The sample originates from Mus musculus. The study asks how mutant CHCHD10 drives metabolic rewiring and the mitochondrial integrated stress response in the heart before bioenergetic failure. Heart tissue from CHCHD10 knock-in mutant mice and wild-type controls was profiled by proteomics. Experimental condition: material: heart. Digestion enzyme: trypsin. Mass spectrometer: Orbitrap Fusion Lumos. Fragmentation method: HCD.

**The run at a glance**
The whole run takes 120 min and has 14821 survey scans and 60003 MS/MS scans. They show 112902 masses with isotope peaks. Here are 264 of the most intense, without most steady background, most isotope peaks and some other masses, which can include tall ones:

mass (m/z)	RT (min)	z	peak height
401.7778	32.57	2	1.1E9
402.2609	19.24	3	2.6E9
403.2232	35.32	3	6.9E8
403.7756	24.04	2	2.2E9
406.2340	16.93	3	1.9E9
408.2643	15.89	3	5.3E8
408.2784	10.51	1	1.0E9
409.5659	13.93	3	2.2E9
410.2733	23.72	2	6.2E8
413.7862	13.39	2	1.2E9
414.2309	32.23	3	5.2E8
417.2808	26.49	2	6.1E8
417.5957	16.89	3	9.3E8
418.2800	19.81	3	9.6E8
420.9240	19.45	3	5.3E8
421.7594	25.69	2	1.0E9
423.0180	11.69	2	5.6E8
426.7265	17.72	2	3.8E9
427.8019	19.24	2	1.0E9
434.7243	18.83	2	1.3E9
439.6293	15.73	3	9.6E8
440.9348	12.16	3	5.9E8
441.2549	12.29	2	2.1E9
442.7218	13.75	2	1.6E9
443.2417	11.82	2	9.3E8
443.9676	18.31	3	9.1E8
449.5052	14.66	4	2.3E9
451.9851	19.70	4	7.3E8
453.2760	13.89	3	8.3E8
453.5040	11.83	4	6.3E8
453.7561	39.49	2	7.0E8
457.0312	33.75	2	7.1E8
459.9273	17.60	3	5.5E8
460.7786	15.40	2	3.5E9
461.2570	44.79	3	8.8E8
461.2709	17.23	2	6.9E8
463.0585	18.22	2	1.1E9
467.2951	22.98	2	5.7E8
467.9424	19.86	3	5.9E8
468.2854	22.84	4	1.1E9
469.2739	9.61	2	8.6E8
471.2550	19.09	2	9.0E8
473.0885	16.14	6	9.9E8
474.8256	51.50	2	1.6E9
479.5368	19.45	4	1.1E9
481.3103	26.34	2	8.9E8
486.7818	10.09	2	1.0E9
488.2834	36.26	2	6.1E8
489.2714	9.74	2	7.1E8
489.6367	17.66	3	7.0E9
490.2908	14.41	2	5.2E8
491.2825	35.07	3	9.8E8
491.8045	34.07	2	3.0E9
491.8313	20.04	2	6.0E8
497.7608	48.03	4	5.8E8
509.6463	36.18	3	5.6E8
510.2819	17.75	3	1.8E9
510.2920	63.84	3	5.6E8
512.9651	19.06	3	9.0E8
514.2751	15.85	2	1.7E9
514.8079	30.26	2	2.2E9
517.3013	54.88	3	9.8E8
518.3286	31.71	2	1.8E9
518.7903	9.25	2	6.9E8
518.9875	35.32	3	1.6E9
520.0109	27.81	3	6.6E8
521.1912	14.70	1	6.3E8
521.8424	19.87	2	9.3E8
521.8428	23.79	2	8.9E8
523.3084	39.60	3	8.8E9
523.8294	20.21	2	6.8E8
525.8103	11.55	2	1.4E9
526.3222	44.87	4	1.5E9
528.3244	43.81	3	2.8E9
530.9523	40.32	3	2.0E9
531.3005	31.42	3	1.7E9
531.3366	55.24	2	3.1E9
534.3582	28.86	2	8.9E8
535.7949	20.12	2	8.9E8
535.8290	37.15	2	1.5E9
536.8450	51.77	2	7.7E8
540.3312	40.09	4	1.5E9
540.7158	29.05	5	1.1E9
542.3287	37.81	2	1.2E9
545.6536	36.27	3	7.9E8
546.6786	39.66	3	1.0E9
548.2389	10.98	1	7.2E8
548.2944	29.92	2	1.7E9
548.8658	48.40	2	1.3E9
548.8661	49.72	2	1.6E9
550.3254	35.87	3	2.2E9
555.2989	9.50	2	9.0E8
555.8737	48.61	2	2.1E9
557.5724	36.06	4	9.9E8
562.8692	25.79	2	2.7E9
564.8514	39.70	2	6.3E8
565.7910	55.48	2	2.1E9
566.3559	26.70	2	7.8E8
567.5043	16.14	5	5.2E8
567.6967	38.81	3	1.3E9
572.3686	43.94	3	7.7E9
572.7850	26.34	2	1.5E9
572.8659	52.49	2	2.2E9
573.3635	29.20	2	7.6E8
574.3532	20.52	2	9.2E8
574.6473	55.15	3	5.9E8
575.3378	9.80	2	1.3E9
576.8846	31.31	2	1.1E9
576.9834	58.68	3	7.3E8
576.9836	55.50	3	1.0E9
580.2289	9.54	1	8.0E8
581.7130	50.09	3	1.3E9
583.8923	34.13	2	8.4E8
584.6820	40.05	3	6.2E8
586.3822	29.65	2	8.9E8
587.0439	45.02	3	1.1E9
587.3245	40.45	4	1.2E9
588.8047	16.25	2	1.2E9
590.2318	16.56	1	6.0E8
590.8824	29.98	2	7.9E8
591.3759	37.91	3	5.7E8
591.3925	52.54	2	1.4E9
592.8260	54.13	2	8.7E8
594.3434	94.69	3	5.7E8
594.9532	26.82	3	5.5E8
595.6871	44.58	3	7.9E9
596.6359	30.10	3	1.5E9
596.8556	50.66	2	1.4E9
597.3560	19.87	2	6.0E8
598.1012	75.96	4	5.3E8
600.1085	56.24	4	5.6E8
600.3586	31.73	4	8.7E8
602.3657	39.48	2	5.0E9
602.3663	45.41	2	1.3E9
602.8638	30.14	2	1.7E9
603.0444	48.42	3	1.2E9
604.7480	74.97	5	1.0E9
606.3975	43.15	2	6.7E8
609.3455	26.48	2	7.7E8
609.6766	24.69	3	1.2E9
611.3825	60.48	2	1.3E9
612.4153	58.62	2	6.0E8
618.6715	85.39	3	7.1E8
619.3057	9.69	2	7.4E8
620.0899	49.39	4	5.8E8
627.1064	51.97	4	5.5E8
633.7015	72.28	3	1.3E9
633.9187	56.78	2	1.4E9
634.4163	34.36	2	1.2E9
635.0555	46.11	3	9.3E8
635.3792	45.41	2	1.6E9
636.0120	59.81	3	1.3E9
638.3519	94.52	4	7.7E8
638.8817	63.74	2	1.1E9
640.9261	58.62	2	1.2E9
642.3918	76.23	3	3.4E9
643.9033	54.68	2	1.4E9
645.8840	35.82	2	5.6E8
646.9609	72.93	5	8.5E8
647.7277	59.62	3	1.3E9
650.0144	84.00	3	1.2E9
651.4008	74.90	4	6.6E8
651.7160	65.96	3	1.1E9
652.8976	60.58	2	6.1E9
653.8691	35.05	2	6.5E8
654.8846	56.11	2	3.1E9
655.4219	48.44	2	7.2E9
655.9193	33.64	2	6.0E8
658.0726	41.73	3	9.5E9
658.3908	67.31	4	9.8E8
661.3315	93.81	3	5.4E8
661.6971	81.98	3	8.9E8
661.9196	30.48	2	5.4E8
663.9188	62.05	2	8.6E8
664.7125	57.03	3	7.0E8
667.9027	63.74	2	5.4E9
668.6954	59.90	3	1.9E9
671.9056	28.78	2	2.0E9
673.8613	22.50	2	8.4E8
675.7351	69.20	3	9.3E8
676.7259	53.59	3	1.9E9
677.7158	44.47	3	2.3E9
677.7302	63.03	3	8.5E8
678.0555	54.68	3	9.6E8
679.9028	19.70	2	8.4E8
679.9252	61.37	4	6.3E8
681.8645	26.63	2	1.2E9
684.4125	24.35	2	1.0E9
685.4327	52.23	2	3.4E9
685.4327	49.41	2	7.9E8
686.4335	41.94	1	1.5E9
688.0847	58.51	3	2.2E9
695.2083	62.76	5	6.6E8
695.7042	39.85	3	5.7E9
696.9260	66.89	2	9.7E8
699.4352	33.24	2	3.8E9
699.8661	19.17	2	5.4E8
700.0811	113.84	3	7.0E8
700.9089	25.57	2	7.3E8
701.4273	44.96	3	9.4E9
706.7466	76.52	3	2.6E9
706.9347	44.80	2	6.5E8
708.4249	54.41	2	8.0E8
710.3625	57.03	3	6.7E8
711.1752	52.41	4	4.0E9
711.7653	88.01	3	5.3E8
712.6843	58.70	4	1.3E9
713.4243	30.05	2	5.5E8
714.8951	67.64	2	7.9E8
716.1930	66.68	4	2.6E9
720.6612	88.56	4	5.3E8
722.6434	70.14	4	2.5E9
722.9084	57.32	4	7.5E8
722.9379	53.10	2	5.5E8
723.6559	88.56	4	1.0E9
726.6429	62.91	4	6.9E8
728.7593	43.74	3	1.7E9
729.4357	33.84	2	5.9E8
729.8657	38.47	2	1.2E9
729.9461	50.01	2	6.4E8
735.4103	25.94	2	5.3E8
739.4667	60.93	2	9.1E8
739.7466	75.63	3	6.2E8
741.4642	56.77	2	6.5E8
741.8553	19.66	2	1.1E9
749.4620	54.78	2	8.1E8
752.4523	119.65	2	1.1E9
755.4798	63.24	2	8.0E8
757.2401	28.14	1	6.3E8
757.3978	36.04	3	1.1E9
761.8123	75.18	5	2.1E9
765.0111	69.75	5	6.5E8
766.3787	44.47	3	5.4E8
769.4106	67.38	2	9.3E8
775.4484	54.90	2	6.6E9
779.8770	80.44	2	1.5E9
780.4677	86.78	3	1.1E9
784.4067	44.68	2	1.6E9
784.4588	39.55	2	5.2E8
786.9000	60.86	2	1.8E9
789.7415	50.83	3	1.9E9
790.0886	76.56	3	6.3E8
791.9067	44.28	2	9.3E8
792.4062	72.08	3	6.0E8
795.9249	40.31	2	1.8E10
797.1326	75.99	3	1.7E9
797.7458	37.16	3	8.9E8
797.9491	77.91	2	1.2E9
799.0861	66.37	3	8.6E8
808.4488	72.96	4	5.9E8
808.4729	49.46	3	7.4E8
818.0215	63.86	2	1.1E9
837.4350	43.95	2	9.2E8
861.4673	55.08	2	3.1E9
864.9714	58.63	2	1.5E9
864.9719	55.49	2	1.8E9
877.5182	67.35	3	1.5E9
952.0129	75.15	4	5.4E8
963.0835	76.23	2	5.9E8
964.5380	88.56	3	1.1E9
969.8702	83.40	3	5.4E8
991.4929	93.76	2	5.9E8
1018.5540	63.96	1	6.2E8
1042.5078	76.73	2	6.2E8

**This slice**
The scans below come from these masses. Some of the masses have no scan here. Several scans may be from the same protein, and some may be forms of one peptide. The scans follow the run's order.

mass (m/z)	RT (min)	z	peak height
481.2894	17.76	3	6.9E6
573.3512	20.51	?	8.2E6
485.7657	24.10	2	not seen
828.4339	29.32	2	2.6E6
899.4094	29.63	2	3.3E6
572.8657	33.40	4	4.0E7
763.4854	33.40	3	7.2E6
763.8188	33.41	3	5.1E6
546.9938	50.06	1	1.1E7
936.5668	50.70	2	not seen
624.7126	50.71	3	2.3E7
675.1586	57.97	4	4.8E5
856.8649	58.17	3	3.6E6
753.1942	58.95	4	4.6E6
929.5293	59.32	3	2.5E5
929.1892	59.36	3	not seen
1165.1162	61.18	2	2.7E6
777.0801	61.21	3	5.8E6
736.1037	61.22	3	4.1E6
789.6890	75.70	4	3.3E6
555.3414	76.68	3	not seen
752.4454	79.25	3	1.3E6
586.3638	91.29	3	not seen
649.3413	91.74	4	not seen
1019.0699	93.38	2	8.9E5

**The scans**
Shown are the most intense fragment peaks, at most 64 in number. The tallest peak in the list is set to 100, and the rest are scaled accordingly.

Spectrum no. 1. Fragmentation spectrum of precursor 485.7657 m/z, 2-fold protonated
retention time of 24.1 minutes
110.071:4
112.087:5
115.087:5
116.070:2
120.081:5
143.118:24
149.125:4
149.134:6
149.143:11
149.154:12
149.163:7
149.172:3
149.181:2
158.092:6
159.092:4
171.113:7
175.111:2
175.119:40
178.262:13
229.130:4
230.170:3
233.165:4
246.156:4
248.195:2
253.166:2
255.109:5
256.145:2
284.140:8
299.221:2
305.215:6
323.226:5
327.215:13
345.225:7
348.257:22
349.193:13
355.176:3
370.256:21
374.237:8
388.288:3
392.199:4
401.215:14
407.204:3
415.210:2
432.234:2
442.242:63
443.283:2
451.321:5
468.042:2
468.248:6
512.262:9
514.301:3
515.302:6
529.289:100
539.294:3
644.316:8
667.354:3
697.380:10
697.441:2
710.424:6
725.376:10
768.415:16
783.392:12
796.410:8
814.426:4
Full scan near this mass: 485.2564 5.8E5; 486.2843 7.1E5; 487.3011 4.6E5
Possible identities:
1. GLRDPWAR [0.99]
Fragment assignments: 175.119 [y1] | 246.156 [y2] | 432.234 [y3] | 529.289 [y4] | 644.316 [y5] | 171.113 [b2] | 327.215 [b3] | 442.242 [b4] | 539.294 [b5] | 725.376 [b6] | 796.410 [b7] | 158.092 [y1-NH3] | 229.130 [y2-NH3] | 415.210 [y3-NH3] | 512.262 [y4-NH3] | 783.392 [y6-NH3] | 392.199 [y6-NH3²⁺] | 143.118 [a2] | 299.221 [a3] | 697.380 [a6] | 768.415 [a7] | 256.145 [internal PW-CO] | 284.140 [internal PW] | 355.176 [internal PWA] | 112.087 [Imm-R-NH3] | 159.092 [Imm-W]

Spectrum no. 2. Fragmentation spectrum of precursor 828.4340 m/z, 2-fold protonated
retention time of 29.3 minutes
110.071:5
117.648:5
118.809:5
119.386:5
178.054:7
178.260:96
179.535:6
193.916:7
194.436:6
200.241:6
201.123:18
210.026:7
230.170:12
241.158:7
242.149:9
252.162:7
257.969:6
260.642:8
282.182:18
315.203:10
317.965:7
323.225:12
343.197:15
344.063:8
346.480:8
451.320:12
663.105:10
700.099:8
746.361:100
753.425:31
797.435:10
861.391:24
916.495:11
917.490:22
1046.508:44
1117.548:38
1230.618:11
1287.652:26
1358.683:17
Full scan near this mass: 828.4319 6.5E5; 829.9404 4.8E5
Possible identities: unassigned

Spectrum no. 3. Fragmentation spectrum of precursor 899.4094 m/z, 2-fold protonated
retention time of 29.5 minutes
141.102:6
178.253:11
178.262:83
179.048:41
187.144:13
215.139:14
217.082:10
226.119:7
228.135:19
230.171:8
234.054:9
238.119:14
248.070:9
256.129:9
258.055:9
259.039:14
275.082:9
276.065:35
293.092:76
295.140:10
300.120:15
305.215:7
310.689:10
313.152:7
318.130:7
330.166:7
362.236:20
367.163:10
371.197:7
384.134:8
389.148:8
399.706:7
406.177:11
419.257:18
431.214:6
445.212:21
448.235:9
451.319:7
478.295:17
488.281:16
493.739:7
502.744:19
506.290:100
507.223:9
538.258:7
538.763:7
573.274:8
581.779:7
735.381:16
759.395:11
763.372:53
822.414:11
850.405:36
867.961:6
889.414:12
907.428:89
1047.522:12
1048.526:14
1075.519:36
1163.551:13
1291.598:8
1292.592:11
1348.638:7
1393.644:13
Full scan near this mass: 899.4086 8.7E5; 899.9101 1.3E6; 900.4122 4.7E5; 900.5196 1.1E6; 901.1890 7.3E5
Possible identities:
1. (tmtpro)-GGSPC(cam)SGPASETLNC(cam) [0.99]
Fragment assignments: 179.048 [y1] | 293.092 [y2] | 406.177 [y3] | 507.223 [y4] | 362.236 [b1] | 419.257 [b2] | 506.290 [b3] | 763.372 [b5] | 850.405 [b6] | 907.428 [b7] | 1075.519 [b9] | 1291.598 [b11] | 275.082 [y2-H2O] | 276.065 [y2-NH3] | 389.148 [y3-NH3] | 488.281 [b3-H2O] | 889.414 [b7-H2O] | 478.295 [a3] | 735.381 [a5] | 822.414 [a6] | 1047.522 [a9] | 187.144 [internal TL-CO] | 215.139 [internal TL] | 217.082 [internal SE] | 226.119 [internal GPA] | 228.135 [internal LN] | 238.119 [internal PAS-H2O] | 248.070 [internal C(cam)S] | 256.129 [internal PAS] | 300.120 [internal SET-H2O] | 313.152 [internal SGPA] | 318.130 [internal SET] | 431.214 [internal SETL] | 305.215 [intact tag] | 1048.526 [a9 iso1] | 1292.592 [b11 iso1]

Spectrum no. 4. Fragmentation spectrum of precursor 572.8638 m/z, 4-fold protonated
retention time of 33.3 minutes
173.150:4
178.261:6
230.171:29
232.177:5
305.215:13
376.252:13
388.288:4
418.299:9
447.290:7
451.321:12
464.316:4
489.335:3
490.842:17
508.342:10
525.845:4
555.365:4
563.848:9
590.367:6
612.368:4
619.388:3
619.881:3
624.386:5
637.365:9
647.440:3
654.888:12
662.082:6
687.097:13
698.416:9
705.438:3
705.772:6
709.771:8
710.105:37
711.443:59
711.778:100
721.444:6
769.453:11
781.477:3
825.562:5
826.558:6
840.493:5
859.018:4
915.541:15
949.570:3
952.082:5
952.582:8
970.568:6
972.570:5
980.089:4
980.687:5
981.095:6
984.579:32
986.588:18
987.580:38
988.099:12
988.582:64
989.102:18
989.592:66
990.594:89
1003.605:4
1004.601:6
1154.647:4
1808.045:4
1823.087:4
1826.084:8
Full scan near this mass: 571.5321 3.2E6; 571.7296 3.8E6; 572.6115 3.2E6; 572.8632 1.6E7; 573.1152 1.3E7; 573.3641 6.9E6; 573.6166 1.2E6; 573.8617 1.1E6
Possible identities:
1. (tmtpro)-LAK(tmtpro)EEEPK(tmtpro)K(tmtpro) [0.90]
Fragment assignments: 451.321 [y1] | 490.842 [y3²⁺] | 555.365 [y4²⁺] | 619.881 [y5²⁺] | 624.386 [y8³⁺] | 418.299 [b1] | 489.335 [b2] | 525.845 [b4²⁺] | 590.367 [b5²⁺] | 654.888 [b6²⁺] | 305.215 [intact tag]

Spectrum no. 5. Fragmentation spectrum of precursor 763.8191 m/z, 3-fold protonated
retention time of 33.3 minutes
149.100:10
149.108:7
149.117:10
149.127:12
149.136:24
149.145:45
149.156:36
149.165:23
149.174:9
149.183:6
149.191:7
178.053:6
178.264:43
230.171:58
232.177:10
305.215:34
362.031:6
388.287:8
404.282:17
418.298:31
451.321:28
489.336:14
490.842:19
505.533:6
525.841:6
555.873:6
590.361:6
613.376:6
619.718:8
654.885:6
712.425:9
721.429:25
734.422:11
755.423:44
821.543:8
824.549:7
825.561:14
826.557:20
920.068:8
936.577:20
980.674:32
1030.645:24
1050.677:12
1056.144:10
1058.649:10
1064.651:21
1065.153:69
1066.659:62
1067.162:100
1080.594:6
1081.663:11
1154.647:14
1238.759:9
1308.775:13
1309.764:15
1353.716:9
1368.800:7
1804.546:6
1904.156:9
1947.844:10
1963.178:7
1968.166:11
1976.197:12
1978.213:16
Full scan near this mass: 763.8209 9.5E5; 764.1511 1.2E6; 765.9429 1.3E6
Possible identities:
1. (tmtpro)-LAK(tmtpro)EEEPK(tmtpro)K(tmtpro) selected as M+1 [0.99]
Fragment assignments: 451.321 [y1] | 980.674 [y3] | 490.842 [y3²⁺] | 1238.759 [y5] | 418.298 [b1] | 489.336 [b2] | 1050.677 [b4] | 525.841 [b4²⁺] | 590.361 [b5²⁺] | 1308.775 [b6] | 654.885 [b6²⁺] | 305.215 [intact tag]

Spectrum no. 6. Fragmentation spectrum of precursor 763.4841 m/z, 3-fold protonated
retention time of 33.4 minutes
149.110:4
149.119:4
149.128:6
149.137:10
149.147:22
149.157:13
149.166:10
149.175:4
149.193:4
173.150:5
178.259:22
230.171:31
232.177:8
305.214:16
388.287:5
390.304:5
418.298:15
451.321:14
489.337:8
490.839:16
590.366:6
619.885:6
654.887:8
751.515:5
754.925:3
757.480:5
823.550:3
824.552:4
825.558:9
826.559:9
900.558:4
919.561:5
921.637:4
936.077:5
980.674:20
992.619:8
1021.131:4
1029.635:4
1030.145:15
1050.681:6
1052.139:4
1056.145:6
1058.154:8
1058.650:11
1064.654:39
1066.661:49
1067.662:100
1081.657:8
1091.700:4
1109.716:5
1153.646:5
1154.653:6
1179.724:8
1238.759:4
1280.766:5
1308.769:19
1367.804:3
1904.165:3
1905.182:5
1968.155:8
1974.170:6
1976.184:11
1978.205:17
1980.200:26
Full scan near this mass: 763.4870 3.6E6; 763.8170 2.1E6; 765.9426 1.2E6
The same neutral mass as scan 4, in a different charge state and at about the same time. Recurring here: that scan's b1, b2, b5²⁺, b6²⁺, y1, y3²⁺ and y5²⁺.
Possible identities:
1. (tmtpro)-LAK(tmtpro)EEEPK(tmtpro)K(tmtpro) [0.99]
Fragment assignments: 451.321 [y1] | 980.674 [y3] | 490.839 [y3²⁺] | 1109.716 [y4] | 1238.759 [y5] | 619.885 [y5²⁺] | 1367.804 [y6] | 900.558 [y7²⁺] | 936.077 [y8²⁺] | 418.298 [b1] | 489.337 [b2] | 921.637 [b3] | 1050.681 [b4] | 1179.724 [b5] | 590.366 [b5²⁺] | 1308.769 [b6] | 654.887 [b6²⁺] | 919.561 [b8²⁺] | 1091.700 [y4-H2O] | 390.304 [a1] | 1280.766 [a6] | 757.480 [parent-H2O³⁺] | 305.214 [intact tag]

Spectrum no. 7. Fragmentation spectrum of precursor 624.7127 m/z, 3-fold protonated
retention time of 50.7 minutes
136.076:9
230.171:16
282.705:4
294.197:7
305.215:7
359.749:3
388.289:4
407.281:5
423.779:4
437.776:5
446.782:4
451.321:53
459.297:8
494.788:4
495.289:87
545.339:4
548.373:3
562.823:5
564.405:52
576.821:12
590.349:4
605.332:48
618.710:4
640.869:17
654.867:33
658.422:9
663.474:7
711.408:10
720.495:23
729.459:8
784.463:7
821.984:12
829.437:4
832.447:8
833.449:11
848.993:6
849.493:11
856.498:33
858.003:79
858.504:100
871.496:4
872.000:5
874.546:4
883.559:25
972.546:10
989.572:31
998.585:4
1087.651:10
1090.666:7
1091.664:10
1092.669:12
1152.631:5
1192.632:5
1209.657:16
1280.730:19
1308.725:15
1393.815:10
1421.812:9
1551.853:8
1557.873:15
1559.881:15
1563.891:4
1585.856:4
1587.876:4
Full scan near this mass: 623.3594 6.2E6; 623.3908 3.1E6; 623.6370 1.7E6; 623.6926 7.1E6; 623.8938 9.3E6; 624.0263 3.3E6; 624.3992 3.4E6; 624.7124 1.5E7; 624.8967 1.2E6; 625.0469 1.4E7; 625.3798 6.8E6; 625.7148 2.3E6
Possible identities:
1. (tmtpro)-RTIAQDYGVLK(tmtpro) [0.99]
Fragment assignments: 451.321 [y1] | 564.405 [y2] | 282.705 [y2²⁺] | 663.474 [y3] | 720.495 [y4] | 883.559 [y5] | 998.585 [y6] | 874.546 [b5] | 437.776 [b5²⁺] | 989.572 [b6] | 495.289 [b6²⁺] | 1152.631 [b7] | 576.821 [b7²⁺] | 1209.657 [b8] | 605.332 [b8²⁺] | 1308.725 [b9] | 654.867 [b9²⁺] | 1421.812 [b10] | 711.408 [b10²⁺] | 1393.815 [y10-H2O] | 545.339 [b2-NH3] | 658.422 [b3-NH3] | 729.459 [b4-NH3] | 972.546 [b6-NH3] | 1192.632 [b8-NH3] | 1280.730 [a9] | 618.710 [parent-H2O³⁺] | 136.076 [Imm-Y] | 305.215 [intact tag]

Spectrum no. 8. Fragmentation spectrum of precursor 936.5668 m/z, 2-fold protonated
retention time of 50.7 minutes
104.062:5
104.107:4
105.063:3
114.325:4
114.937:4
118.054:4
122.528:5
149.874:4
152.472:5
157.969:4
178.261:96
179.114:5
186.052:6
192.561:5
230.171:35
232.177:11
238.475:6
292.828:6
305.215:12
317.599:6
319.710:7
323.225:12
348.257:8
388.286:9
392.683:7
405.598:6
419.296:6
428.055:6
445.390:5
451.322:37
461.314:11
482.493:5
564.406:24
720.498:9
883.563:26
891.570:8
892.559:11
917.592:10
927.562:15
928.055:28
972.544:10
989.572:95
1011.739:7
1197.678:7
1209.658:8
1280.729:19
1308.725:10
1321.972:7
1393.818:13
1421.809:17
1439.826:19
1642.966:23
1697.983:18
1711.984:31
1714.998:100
The same neutral mass as scan 7, in a different charge state and at about the same time. The peaks in common include that scan's b6, b8, b9, b10, y1, y2, y4 and y5.
Possible identities:
1. (tmtpro)-RTIAQDYGVLK(tmtpro) [0.99]
Fragment assignments: 451.322 [y1] | 564.406 [y2] | 720.498 [y4] | 883.563 [y5] | 1197.678 [y8] | 461.314 [b1] | 989.572 [b6] | 1209.658 [b8] | 1308.725 [b9] | 1421.809 [b10] | 972.544 [b6-NH3] | 1280.729 [a9] | 1393.818 [a10] | 927.562 [parent-H2O²⁺] | 928.055 [parent-NH3²⁺] | 305.215 [intact tag]

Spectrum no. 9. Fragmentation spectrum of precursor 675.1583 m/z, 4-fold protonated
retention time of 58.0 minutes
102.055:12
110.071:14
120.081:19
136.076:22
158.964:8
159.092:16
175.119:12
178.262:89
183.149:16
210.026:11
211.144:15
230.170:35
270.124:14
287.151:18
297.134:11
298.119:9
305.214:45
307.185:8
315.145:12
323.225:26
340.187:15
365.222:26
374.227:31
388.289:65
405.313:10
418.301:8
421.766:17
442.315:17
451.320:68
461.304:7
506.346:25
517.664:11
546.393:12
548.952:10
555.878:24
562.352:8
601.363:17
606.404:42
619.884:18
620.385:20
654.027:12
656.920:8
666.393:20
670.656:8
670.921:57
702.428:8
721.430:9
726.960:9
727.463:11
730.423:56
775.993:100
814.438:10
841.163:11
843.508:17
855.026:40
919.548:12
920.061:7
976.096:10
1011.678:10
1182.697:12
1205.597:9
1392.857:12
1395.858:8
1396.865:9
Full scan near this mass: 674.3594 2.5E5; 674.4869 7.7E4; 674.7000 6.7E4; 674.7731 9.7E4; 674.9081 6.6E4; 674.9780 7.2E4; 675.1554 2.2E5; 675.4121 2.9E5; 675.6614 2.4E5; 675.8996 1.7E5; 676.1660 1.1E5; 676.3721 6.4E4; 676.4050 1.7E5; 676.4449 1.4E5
Possible identities:
1. QWK(tmtpro)IEGTPLETVQK(tmtpro)K(tmtpro) [0.99]
Fragment assignments: 451.320 [y1] | 442.315 [y2²⁺] | 1011.678 [y3] | 506.346 [y3²⁺] | 555.878 [y4²⁺] | 606.404 [y5²⁺] | 670.921 [y6²⁺] | 727.463 [y7²⁺] | 775.993 [y8²⁺] | 517.664 [y8³⁺] | 855.026 [y10²⁺] | 919.548 [y11²⁺] | 976.096 [y12²⁺] | 315.145 [b2] | 374.227 [b3²⁺] | 297.134 [b2-H2O] | 298.119 [b2-NH3] | 730.423 [b3-NH3] | 365.222 [b3-H2O²⁺] | 843.508 [b4-NH3] | 421.766 [b4-H2O²⁺] | 287.151 [a2] | 670.656 [parent-H2O⁴⁺] | 183.149 [internal PL-CO] | 211.144 [internal PL] | 340.187 [internal PLE] | 546.393 [internal K(tmtpro)I] | 102.055 [Imm-E] | 159.092 [Imm-W] | 305.214 [intact tag]

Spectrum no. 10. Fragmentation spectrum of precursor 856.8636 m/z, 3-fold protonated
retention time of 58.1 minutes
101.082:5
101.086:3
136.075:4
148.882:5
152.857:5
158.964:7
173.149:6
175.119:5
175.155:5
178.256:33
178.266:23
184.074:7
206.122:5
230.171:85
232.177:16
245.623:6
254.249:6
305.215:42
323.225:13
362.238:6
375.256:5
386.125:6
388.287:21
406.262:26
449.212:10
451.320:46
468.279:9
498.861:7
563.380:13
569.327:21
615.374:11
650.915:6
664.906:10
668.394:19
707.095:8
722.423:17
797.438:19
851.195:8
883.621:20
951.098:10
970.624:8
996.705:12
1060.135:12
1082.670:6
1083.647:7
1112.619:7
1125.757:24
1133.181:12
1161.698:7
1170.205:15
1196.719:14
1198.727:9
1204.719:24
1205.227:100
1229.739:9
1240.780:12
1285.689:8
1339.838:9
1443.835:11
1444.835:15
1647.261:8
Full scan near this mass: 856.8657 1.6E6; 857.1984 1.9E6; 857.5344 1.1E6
Possible identities:
1. (tmtpro)-TYVEK(tmtpro)VDELK(tmtpro)K(tmtpro) [0.99]
Fragment assignments: 451.320 [y1] | 883.621 [y2] | 996.705 [y3] | 498.861 [y3²⁺] | 1125.757 [y4] | 563.380 [y4²⁺] | 1240.780 [y5] | 1339.838 [y6] | 951.098 [y8²⁺] | 406.262 [b1] | 569.327 [b2] | 668.394 [b3] | 797.438 [b4] | 1229.739 [b5] | 615.374 [b5²⁺] | 664.906 [b6²⁺] | 1443.835 [b7] | 722.423 [b7²⁺] | 851.195 [parent-NH3³⁺] | 136.075 [Imm-Y] | 305.215 [intact tag] | 1444.835 [b7 iso1]

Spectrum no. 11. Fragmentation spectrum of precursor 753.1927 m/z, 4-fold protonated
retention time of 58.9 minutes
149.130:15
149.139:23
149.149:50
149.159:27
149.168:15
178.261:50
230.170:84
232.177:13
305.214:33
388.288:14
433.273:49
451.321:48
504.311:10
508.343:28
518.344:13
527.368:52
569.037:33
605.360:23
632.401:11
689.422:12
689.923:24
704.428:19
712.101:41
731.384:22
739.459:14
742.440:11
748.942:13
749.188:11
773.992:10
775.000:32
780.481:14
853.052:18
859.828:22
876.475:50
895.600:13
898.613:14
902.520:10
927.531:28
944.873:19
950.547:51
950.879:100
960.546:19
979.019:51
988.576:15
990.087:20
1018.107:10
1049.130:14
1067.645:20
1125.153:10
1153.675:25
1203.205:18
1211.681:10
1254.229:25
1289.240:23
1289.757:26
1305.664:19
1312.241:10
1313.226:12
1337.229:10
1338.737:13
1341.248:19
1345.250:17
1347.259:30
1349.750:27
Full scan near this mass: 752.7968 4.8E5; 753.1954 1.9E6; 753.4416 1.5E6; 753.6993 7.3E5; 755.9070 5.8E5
Possible identities:
1. (tmtpro)-QATVGDVNTDRPGLLDLK(tmtpro)GK(tmtpro) [0.99]
Fragment assignments: 451.321 [y1] | 508.343 [y2] | 527.368 [y4²⁺] | 775.000 [y9²⁺] | 853.052 [y10²⁺] | 569.037 [y10³⁺] | 1018.107 [y13²⁺] | 1067.645 [y14²⁺] | 712.101 [y14³⁺] | 1125.153 [y15²⁺] | 1153.675 [y16²⁺] | 1203.205 [y17²⁺] | 1289.240 [y19²⁺] | 859.828 [y19³⁺] | 433.273 [b1] | 504.311 [b2] | 605.360 [b3] | 704.428 [b4] | 876.475 [b6] | 1305.664 [b10] | 731.384 [b11²⁺] | 979.019 [b16²⁺] | 748.942 [parent-NH3⁴⁺] | 305.214 [intact tag] | 749.188 [parent-NH3⁴⁺ iso1]

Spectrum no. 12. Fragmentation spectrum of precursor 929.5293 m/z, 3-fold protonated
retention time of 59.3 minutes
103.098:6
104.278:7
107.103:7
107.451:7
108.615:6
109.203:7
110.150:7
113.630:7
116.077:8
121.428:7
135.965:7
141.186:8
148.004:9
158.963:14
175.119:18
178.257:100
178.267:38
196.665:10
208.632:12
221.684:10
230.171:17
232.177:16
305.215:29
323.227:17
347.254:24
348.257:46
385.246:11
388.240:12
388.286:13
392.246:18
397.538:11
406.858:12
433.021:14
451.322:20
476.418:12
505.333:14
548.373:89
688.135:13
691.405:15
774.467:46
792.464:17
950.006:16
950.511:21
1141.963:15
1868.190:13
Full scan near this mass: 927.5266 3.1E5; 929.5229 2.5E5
Possible identities:
1. (tmtpro)-SLWTQK(tmtpro)SENESLPEPK(tmtpro) selected as M+1 [0.98]
Fragment assignments: 451.322 [y1] | 548.373 [y2] | 774.467 [y4] | 392.246 [b1] | 505.333 [b2] | 691.405 [b3] | 792.464 [b4] | 950.006 [b11²⁺] | 305.215 [intact tag] | 950.511 [b11²⁺ iso1]

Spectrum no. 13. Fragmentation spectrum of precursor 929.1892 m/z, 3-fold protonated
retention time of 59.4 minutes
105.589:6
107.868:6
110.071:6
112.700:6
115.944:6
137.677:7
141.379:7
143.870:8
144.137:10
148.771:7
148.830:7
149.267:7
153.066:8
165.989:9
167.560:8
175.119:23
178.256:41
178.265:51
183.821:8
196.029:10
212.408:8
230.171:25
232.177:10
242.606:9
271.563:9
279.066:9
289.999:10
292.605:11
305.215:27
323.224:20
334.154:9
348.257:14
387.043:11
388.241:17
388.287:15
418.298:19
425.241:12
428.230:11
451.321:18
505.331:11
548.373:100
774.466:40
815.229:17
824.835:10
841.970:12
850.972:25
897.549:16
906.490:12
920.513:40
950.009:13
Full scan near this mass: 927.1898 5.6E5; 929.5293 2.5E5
Possible identities:
1. (tmtpro)-SLWTQK(tmtpro)SENESLPEPK(tmtpro) [0.90]
Fragment assignments: 451.321 [y1] | 548.373 [y2] | 774.466 [y4] | 505.331 [b2] | 920.513 [b5] | 841.970 [b9²⁺] | 906.490 [b10²⁺] | 950.009 [b11²⁺] | 305.215 [intact tag]

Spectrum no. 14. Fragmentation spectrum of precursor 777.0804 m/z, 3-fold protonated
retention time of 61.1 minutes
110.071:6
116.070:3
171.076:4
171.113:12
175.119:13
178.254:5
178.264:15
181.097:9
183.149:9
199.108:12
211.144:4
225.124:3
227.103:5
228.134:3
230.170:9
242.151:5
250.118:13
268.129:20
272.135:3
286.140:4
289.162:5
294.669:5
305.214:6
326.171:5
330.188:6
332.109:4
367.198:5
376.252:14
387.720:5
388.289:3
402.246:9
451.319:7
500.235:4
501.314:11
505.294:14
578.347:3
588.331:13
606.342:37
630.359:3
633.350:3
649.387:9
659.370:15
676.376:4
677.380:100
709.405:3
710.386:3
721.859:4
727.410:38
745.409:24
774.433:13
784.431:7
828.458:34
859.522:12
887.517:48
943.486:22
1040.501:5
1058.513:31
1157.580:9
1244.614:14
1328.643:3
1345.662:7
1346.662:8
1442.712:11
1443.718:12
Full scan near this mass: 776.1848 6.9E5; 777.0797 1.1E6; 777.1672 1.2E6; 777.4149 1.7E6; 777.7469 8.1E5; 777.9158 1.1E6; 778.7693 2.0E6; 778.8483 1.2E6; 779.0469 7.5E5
Possible identities:
1. (tmtpro)-AETAPLPTSVDDTPEVLNR [0.99]
Fragment assignments: 175.119 [y1] | 289.162 [y2] | 402.246 [y3] | 501.314 [y4] | 630.359 [y5] | 727.410 [y6] | 828.458 [y7] | 943.486 [y8] | 1058.513 [y9] | 1157.580 [y10] | 1244.614 [y11] | 1345.662 [y12] | 1442.712 [y13] | 721.859 [y13²⁺] | 376.252 [b1] | 505.294 [b2] | 606.342 [b3] | 677.380 [b4] | 774.433 [b5] | 887.517 [b6] | 272.135 [y2-NH3] | 709.405 [y6-H2O] | 710.386 [y6-NH3] | 1040.501 [y9-H2O] | 1328.643 [y12-NH3] | 588.331 [b3-H2O] | 659.370 [b4-H2O] | 578.347 [a3] | 649.387 [a4] | 859.522 [a6] | 171.113 [internal PT-CO] | 181.097 [internal PT-H2O] | 183.149 [internal PL-CO] | 199.108 [internal PT] | 211.144 [internal PL] | 227.103 [internal PE] | 228.134 [internal LN] | 268.129 [internal PTS-H2O] | 286.140 [internal PTS] | 326.171 [internal PEV] | 332.109 [internal DDT] | 500.235 [internal PTSVD] | 305.214 [intact tag] | 1346.662 [y12 iso1] | 1443.718 [y13 iso1]

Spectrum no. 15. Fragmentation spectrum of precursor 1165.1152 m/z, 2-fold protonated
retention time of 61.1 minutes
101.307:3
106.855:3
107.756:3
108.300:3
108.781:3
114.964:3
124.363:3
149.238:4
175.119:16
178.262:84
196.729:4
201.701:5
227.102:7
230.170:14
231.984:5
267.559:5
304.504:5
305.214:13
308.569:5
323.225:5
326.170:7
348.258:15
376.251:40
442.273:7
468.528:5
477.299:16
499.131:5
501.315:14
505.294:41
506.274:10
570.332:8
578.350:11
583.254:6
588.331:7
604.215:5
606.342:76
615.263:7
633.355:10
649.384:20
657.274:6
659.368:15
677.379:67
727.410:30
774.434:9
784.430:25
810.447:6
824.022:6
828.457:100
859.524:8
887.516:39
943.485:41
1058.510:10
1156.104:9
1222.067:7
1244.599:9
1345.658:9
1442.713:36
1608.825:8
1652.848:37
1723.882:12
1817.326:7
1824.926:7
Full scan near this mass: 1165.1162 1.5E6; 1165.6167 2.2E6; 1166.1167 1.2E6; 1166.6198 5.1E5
The same neutral mass as scan 14, in a different charge state and at about the same time. The peaks in common include that scan's y1, y4, y6, y7, y8, y9, y12 and y13.
Possible identities:
1. (tmtpro)-AETAPLPTSVDDTPEVLNR [0.99]
Fragment assignments: 175.119 [y1] | 501.315 [y4] | 727.410 [y6] | 828.457 [y7] | 943.485 [y8] | 1058.510 [y9] | 1345.658 [y12] | 1442.713 [y13] | 1652.848 [y15] | 1723.882 [y16] | 1824.926 [y17] | 376.251 [b1] | 505.294 [b2] | 606.342 [b3] | 677.379 [b4] | 774.434 [b5] | 887.516 [b6] | 810.447 [y7-H2O] | 588.331 [b3-H2O] | 659.368 [b4-H2O] | 348.258 [a1] | 477.299 [a2] | 578.350 [a3] | 649.384 [a4] | 859.524 [a6] | 1156.104 [parent-H2O²⁺] | 227.102 [internal PE] | 326.170 [internal PEV] | 615.263 [internal PTSVDD] | 305.214 [intact tag]

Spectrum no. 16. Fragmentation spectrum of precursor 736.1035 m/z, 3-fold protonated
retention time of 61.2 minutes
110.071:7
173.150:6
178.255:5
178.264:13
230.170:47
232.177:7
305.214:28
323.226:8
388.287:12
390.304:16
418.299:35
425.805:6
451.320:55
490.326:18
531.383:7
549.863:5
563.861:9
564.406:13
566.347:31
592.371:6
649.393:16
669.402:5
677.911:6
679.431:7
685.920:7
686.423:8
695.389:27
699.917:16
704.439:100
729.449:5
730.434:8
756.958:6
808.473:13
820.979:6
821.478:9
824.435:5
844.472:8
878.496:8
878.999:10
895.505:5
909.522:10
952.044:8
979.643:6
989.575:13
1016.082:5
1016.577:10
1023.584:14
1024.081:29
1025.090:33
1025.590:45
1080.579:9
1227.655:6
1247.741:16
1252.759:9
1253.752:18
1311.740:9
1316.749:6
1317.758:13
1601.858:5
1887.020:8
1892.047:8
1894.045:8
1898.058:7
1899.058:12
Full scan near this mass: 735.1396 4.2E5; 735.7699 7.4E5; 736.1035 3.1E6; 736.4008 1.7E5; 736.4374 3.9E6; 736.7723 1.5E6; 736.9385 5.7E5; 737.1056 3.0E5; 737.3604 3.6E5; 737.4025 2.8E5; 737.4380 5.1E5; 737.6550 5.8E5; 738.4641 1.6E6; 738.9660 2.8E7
Possible identities:
1. (tmtpro)-LK(tmtpro)EFGNTLEDK(tmtpro) [0.99]
Fragment assignments: 451.320 [y1] | 566.347 [y2] | 695.389 [y3] | 808.473 [y4] | 909.522 [y5] | 1080.579 [y7] | 1227.655 [y8] | 418.299 [b1] | 425.805 [b2²⁺] | 979.643 [b3] | 490.326 [b3²⁺] | 563.861 [b4²⁺] | 592.371 [b5²⁺] | 649.393 [b6²⁺] | 699.917 [b7²⁺] | 820.979 [b9²⁺] | 878.496 [b10²⁺] | 390.304 [a1] | 305.214 [intact tag] | 821.478 [b9²⁺ iso1] | 878.999 [b10²⁺ iso1]

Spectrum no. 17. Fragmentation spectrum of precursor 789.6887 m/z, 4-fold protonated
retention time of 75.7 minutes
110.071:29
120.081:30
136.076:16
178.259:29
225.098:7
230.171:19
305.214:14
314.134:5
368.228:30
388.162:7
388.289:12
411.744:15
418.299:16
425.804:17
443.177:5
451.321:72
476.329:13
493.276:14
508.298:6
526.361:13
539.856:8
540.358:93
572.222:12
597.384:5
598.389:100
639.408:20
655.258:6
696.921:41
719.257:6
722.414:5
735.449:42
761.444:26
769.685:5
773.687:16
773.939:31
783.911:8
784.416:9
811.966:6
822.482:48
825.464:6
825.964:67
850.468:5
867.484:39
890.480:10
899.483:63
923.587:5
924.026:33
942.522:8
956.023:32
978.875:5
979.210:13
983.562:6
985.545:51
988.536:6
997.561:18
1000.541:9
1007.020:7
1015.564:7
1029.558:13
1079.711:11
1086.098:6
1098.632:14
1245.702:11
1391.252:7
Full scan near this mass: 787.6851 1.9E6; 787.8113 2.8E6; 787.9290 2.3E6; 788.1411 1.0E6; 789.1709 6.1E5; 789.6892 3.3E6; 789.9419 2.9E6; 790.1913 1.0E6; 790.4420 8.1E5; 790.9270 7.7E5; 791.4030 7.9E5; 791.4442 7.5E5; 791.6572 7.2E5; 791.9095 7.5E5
Possible identities:
1. (tmtpro)-LK(tmtpro)TQPTDEEM(ox)LFIYSHFK(tmtpro) [0.99]
Fragment assignments: 451.321 [y1] | 598.389 [y2] | 735.449 [y3] | 368.228 [y3²⁺] | 822.482 [y4] | 411.744 [y4²⁺] | 985.545 [y5] | 493.276 [y5²⁺] | 1098.632 [y6] | 1245.702 [y7] | 418.299 [b1] | 425.804 [b2²⁺] | 476.329 [b3²⁺] | 1079.711 [b4] | 540.358 [b4²⁺] | 639.408 [b6²⁺] | 696.921 [b7²⁺] | 761.444 [b8²⁺] | 825.964 [b9²⁺] | 899.483 [b10²⁺] | 956.023 [b11²⁺] | 1029.558 [b12²⁺] | 1086.098 [b13²⁺] | 890.480 [b10-H2O²⁺] | 773.687 [parent-CH4SO⁴⁺] | 225.098 [internal SH] | 314.134 [internal PTD] | 388.162 [internal YSH] | 443.177 [internal PTDE] | 572.222 [internal PTDEE] | 719.257 [internal PTDEEM(ox)] | 110.071 [Imm-H] | 120.081 [Imm-F] | 136.076 [Imm-Y] | 305.214 [intact tag] | 773.939 [parent-CH4SO⁴⁺ iso1]

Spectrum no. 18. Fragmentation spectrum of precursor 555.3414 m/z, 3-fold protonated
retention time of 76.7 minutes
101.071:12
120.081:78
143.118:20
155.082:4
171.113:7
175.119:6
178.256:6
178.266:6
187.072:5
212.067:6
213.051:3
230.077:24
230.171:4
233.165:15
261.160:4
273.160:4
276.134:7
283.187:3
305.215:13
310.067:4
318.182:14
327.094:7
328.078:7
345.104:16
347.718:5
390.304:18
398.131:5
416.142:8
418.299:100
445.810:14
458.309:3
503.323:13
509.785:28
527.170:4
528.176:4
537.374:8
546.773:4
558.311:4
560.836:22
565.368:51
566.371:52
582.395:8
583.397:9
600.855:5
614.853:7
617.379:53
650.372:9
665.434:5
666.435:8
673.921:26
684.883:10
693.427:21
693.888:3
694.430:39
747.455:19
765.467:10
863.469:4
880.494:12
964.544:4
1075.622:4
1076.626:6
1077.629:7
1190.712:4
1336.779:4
Possible identities:
1. GLFIIDDK(tmtpro)GILR [0.99]
Fragment assignments: 175.119 [y1] | 458.309 [y4] | 445.810 [y5²⁺] | 503.323 [y6²⁺] | 560.836 [y7²⁺] | 617.379 [y8²⁺] | 673.921 [y9²⁺] | 747.455 [y10²⁺] | 171.113 [b2] | 318.182 [b3] | 143.118 [a2] | 120.081 [Imm-F] | 305.215 [intact tag]

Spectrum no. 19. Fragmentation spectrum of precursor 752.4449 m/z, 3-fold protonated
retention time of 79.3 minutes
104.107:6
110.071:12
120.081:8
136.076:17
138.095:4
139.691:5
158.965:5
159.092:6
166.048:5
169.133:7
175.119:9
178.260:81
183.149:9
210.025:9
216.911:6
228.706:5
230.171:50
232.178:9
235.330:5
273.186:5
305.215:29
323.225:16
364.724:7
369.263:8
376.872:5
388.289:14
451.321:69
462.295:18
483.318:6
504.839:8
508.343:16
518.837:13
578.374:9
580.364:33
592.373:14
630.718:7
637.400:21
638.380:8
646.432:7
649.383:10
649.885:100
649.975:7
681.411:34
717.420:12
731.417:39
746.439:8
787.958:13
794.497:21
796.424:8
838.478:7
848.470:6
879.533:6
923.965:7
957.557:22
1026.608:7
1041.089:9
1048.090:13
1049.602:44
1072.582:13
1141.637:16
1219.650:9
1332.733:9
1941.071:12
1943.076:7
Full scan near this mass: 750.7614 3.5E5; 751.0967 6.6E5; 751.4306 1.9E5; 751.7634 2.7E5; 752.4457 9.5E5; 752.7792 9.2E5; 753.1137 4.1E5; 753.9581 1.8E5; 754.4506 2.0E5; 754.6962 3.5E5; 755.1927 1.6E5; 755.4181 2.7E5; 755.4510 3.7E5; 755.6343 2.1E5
Possible identities:
1. (tmtpro)-K(tmtpro)GELFDYLTEK(tmtpro) [0.99]
Fragment assignments: 451.321 [y1] | 580.364 [y2] | 681.411 [y3] | 794.497 [y4] | 957.557 [y5] | 1072.582 [y6] | 1219.650 [y7] | 1332.733 [y8] | 369.263 [b1²⁺] | 462.295 [b3²⁺] | 518.837 [b4²⁺] | 592.373 [b5²⁺] | 649.885 [b6²⁺] | 731.417 [b7²⁺] | 787.958 [b8²⁺] | 838.478 [b9²⁺] | 746.439 [parent-H2O³⁺] | 120.081 [Imm-F] | 136.076 [Imm-Y] | 305.215 [intact tag]

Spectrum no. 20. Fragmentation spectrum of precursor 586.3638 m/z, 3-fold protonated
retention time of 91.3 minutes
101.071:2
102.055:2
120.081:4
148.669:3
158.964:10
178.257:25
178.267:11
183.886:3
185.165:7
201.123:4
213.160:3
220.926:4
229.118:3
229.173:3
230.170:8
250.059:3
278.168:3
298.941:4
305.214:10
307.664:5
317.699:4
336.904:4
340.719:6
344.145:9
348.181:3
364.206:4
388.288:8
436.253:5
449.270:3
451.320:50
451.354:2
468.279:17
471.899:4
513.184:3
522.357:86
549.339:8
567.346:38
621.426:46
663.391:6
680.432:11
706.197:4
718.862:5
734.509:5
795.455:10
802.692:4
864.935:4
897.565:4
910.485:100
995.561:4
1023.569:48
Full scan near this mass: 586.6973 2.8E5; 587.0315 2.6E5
Possible identities:
1. (tmtpro)-YVLDDLIVAK(tmtpro) [0.99]
Fragment assignments: 451.320 [y1] | 522.357 [y2] | 621.426 [y3] | 734.509 [y4] | 468.279 [b1] | 567.346 [b2] | 680.432 [b3] | 795.455 [b4] | 910.485 [b5] | 1023.569 [b6] | 549.339 [b2-H2O] | 185.165 [internal VL-CO] | 201.123 [internal LD-CO] | 213.160 [internal VL] | 229.118 [internal LD] | 344.145 [internal LDD] | 305.214 [intact tag]

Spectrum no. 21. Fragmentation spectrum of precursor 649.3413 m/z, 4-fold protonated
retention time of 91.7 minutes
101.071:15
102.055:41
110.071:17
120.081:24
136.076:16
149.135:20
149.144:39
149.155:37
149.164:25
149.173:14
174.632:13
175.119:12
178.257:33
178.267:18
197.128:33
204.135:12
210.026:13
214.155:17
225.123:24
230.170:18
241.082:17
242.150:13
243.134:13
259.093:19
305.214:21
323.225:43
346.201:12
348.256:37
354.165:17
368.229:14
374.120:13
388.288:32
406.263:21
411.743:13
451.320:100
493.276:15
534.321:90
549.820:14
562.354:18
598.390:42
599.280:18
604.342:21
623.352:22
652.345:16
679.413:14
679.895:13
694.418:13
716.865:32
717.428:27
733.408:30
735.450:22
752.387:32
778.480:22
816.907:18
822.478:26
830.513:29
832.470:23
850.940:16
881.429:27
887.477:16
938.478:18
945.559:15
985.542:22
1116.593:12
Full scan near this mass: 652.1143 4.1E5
Against scan 17, the neutral mass is about 561.39 Da lighter. The peaks in common include scan 17's y1, y2, y3, y3²⁺, y4, y4²⁺, y5 and y5²⁺.
Possible identities:
1. (tmtpro)-TQPTDEEMLFIYSHFK(tmtpro) [0.99]
Fragment assignments: 451.320 [y1] | 598.390 [y2] | 735.450 [y3] | 368.229 [y3²⁺] | 822.478 [y4] | 411.743 [y4²⁺] | 985.542 [y5] | 493.276 [y5²⁺] | 549.820 [y6²⁺] | 623.352 [y7²⁺] | 679.895 [y8²⁺] | 406.263 [b1] | 534.321 [b2] | 374.120 [internal DEE] | 101.071 [Imm-Q] | 102.055 [Imm-E] | 110.071 [Imm-H] | 120.081 [Imm-F] | 136.076 [Imm-Y] | 305.214 [intact tag]

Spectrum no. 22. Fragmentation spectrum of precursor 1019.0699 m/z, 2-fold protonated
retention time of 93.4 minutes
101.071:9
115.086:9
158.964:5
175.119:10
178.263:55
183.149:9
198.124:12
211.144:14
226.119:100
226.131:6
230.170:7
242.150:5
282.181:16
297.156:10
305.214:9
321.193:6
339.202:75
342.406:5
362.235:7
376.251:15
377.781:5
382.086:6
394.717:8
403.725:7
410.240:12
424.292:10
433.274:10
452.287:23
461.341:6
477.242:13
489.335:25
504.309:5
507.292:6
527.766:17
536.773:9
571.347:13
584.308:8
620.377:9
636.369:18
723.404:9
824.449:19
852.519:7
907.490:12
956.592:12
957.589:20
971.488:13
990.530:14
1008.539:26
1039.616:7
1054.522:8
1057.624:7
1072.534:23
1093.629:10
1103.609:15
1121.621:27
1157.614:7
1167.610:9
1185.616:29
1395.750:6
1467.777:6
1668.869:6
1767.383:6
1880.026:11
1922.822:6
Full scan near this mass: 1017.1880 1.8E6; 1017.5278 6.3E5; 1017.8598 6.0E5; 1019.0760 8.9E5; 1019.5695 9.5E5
Possible identities: no reliable match

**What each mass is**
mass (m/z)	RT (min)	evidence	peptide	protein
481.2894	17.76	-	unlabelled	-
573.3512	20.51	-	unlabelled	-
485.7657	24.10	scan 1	GLRDPWAR	Ndufb3
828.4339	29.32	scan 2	unlabelled	-
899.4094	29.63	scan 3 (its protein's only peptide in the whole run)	(tmtpro)-GGSPC(cam)SGPASETLNC(cam)	C8b (rests on one peptide)
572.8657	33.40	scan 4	(tmtpro)-LAK(tmtpro)EEEPK(tmtpro)K(tmtpro)	Apool
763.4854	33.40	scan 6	(tmtpro)-LAK(tmtpro)EEEPK(tmtpro)K(tmtpro)	Apool
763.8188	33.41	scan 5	(tmtpro)-LAK(tmtpro)EEEPK(tmtpro)K(tmtpro) selected as M+1	Apool
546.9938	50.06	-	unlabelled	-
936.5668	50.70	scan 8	(tmtpro)-RTIAQDYGVLK(tmtpro)	Prdx1
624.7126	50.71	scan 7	(tmtpro)-RTIAQDYGVLK(tmtpro)	Prdx1
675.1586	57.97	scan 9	QWK(tmtpro)IEGTPLETVQK(tmtpro)K(tmtpro)	Ndufb3
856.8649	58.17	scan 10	(tmtpro)-TYVEK(tmtpro)VDELK(tmtpro)K(tmtpro)	Dbi
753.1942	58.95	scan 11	(tmtpro)-QATVGDVNTDRPGLLDLK(tmtpro)GK(tmtpro)	Dbi
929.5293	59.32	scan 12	(tmtpro)-SLWTQK(tmtpro)SENESLPEPK(tmtpro) selected as M+1	Apool
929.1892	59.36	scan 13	(tmtpro)-SLWTQK(tmtpro)SENESLPEPK(tmtpro)	Apool
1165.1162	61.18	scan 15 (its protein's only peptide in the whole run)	(tmtpro)-AETAPLPTSVDDTPEVLNR	Cds2 (rests on one peptide)
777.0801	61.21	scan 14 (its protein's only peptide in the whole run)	(tmtpro)-AETAPLPTSVDDTPEVLNR	Cds2 (rests on one peptide)
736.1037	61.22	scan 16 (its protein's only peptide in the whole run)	(tmtpro)-LK(tmtpro)EFGNTLEDK(tmtpro)	Apoc1 (rests on one peptide)
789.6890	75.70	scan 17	(tmtpro)-LK(tmtpro)TQPTDEEM(ox)LFIYSHFK(tmtpro)	Dbi
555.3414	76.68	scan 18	GLFIIDDK(tmtpro)GILR	Prdx1
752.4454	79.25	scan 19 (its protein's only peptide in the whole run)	(tmtpro)-K(tmtpro)GELFDYLTEK(tmtpro)	Phkg2 (rests on one peptide)
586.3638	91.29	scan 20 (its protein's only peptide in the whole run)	(tmtpro)-YVLDDLIVAK(tmtpro)	Exoc3 (rests on one peptide)
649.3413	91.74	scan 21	(tmtpro)-TQPTDEEMLFIYSHFK(tmtpro)	Dbi
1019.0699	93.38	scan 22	unlabelled	-

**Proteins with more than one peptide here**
- Scans 1 and 9: 2 peptides of NADH dehydrogenase [ubiquinone] 1 beta subcomplex subunit 3 (Ndufb3, Q9CQZ6). These scans cover residues 27-41 and 46-53 of its 104 residues.
- Scans 4, 5, 6, 12 and 13: 2 peptides of MICOS complex subunit Mic27 (Apool, Q78IK4). These scans cover residues 25-33 and 181-196 of its 265 residues.
- Scans 7, 8 and 18: 2 peptides of Peroxiredoxin-1 (Prdx1, P35700). These scans cover residues 110-120 and 129-140 of its 199 residues.
- Scans 10, 11, 17 and 21: 4 peptides of Acyl-CoA-binding protein (Dbi, P31786). These scans cover residues 16-53 and 73-83 of its 87 residues.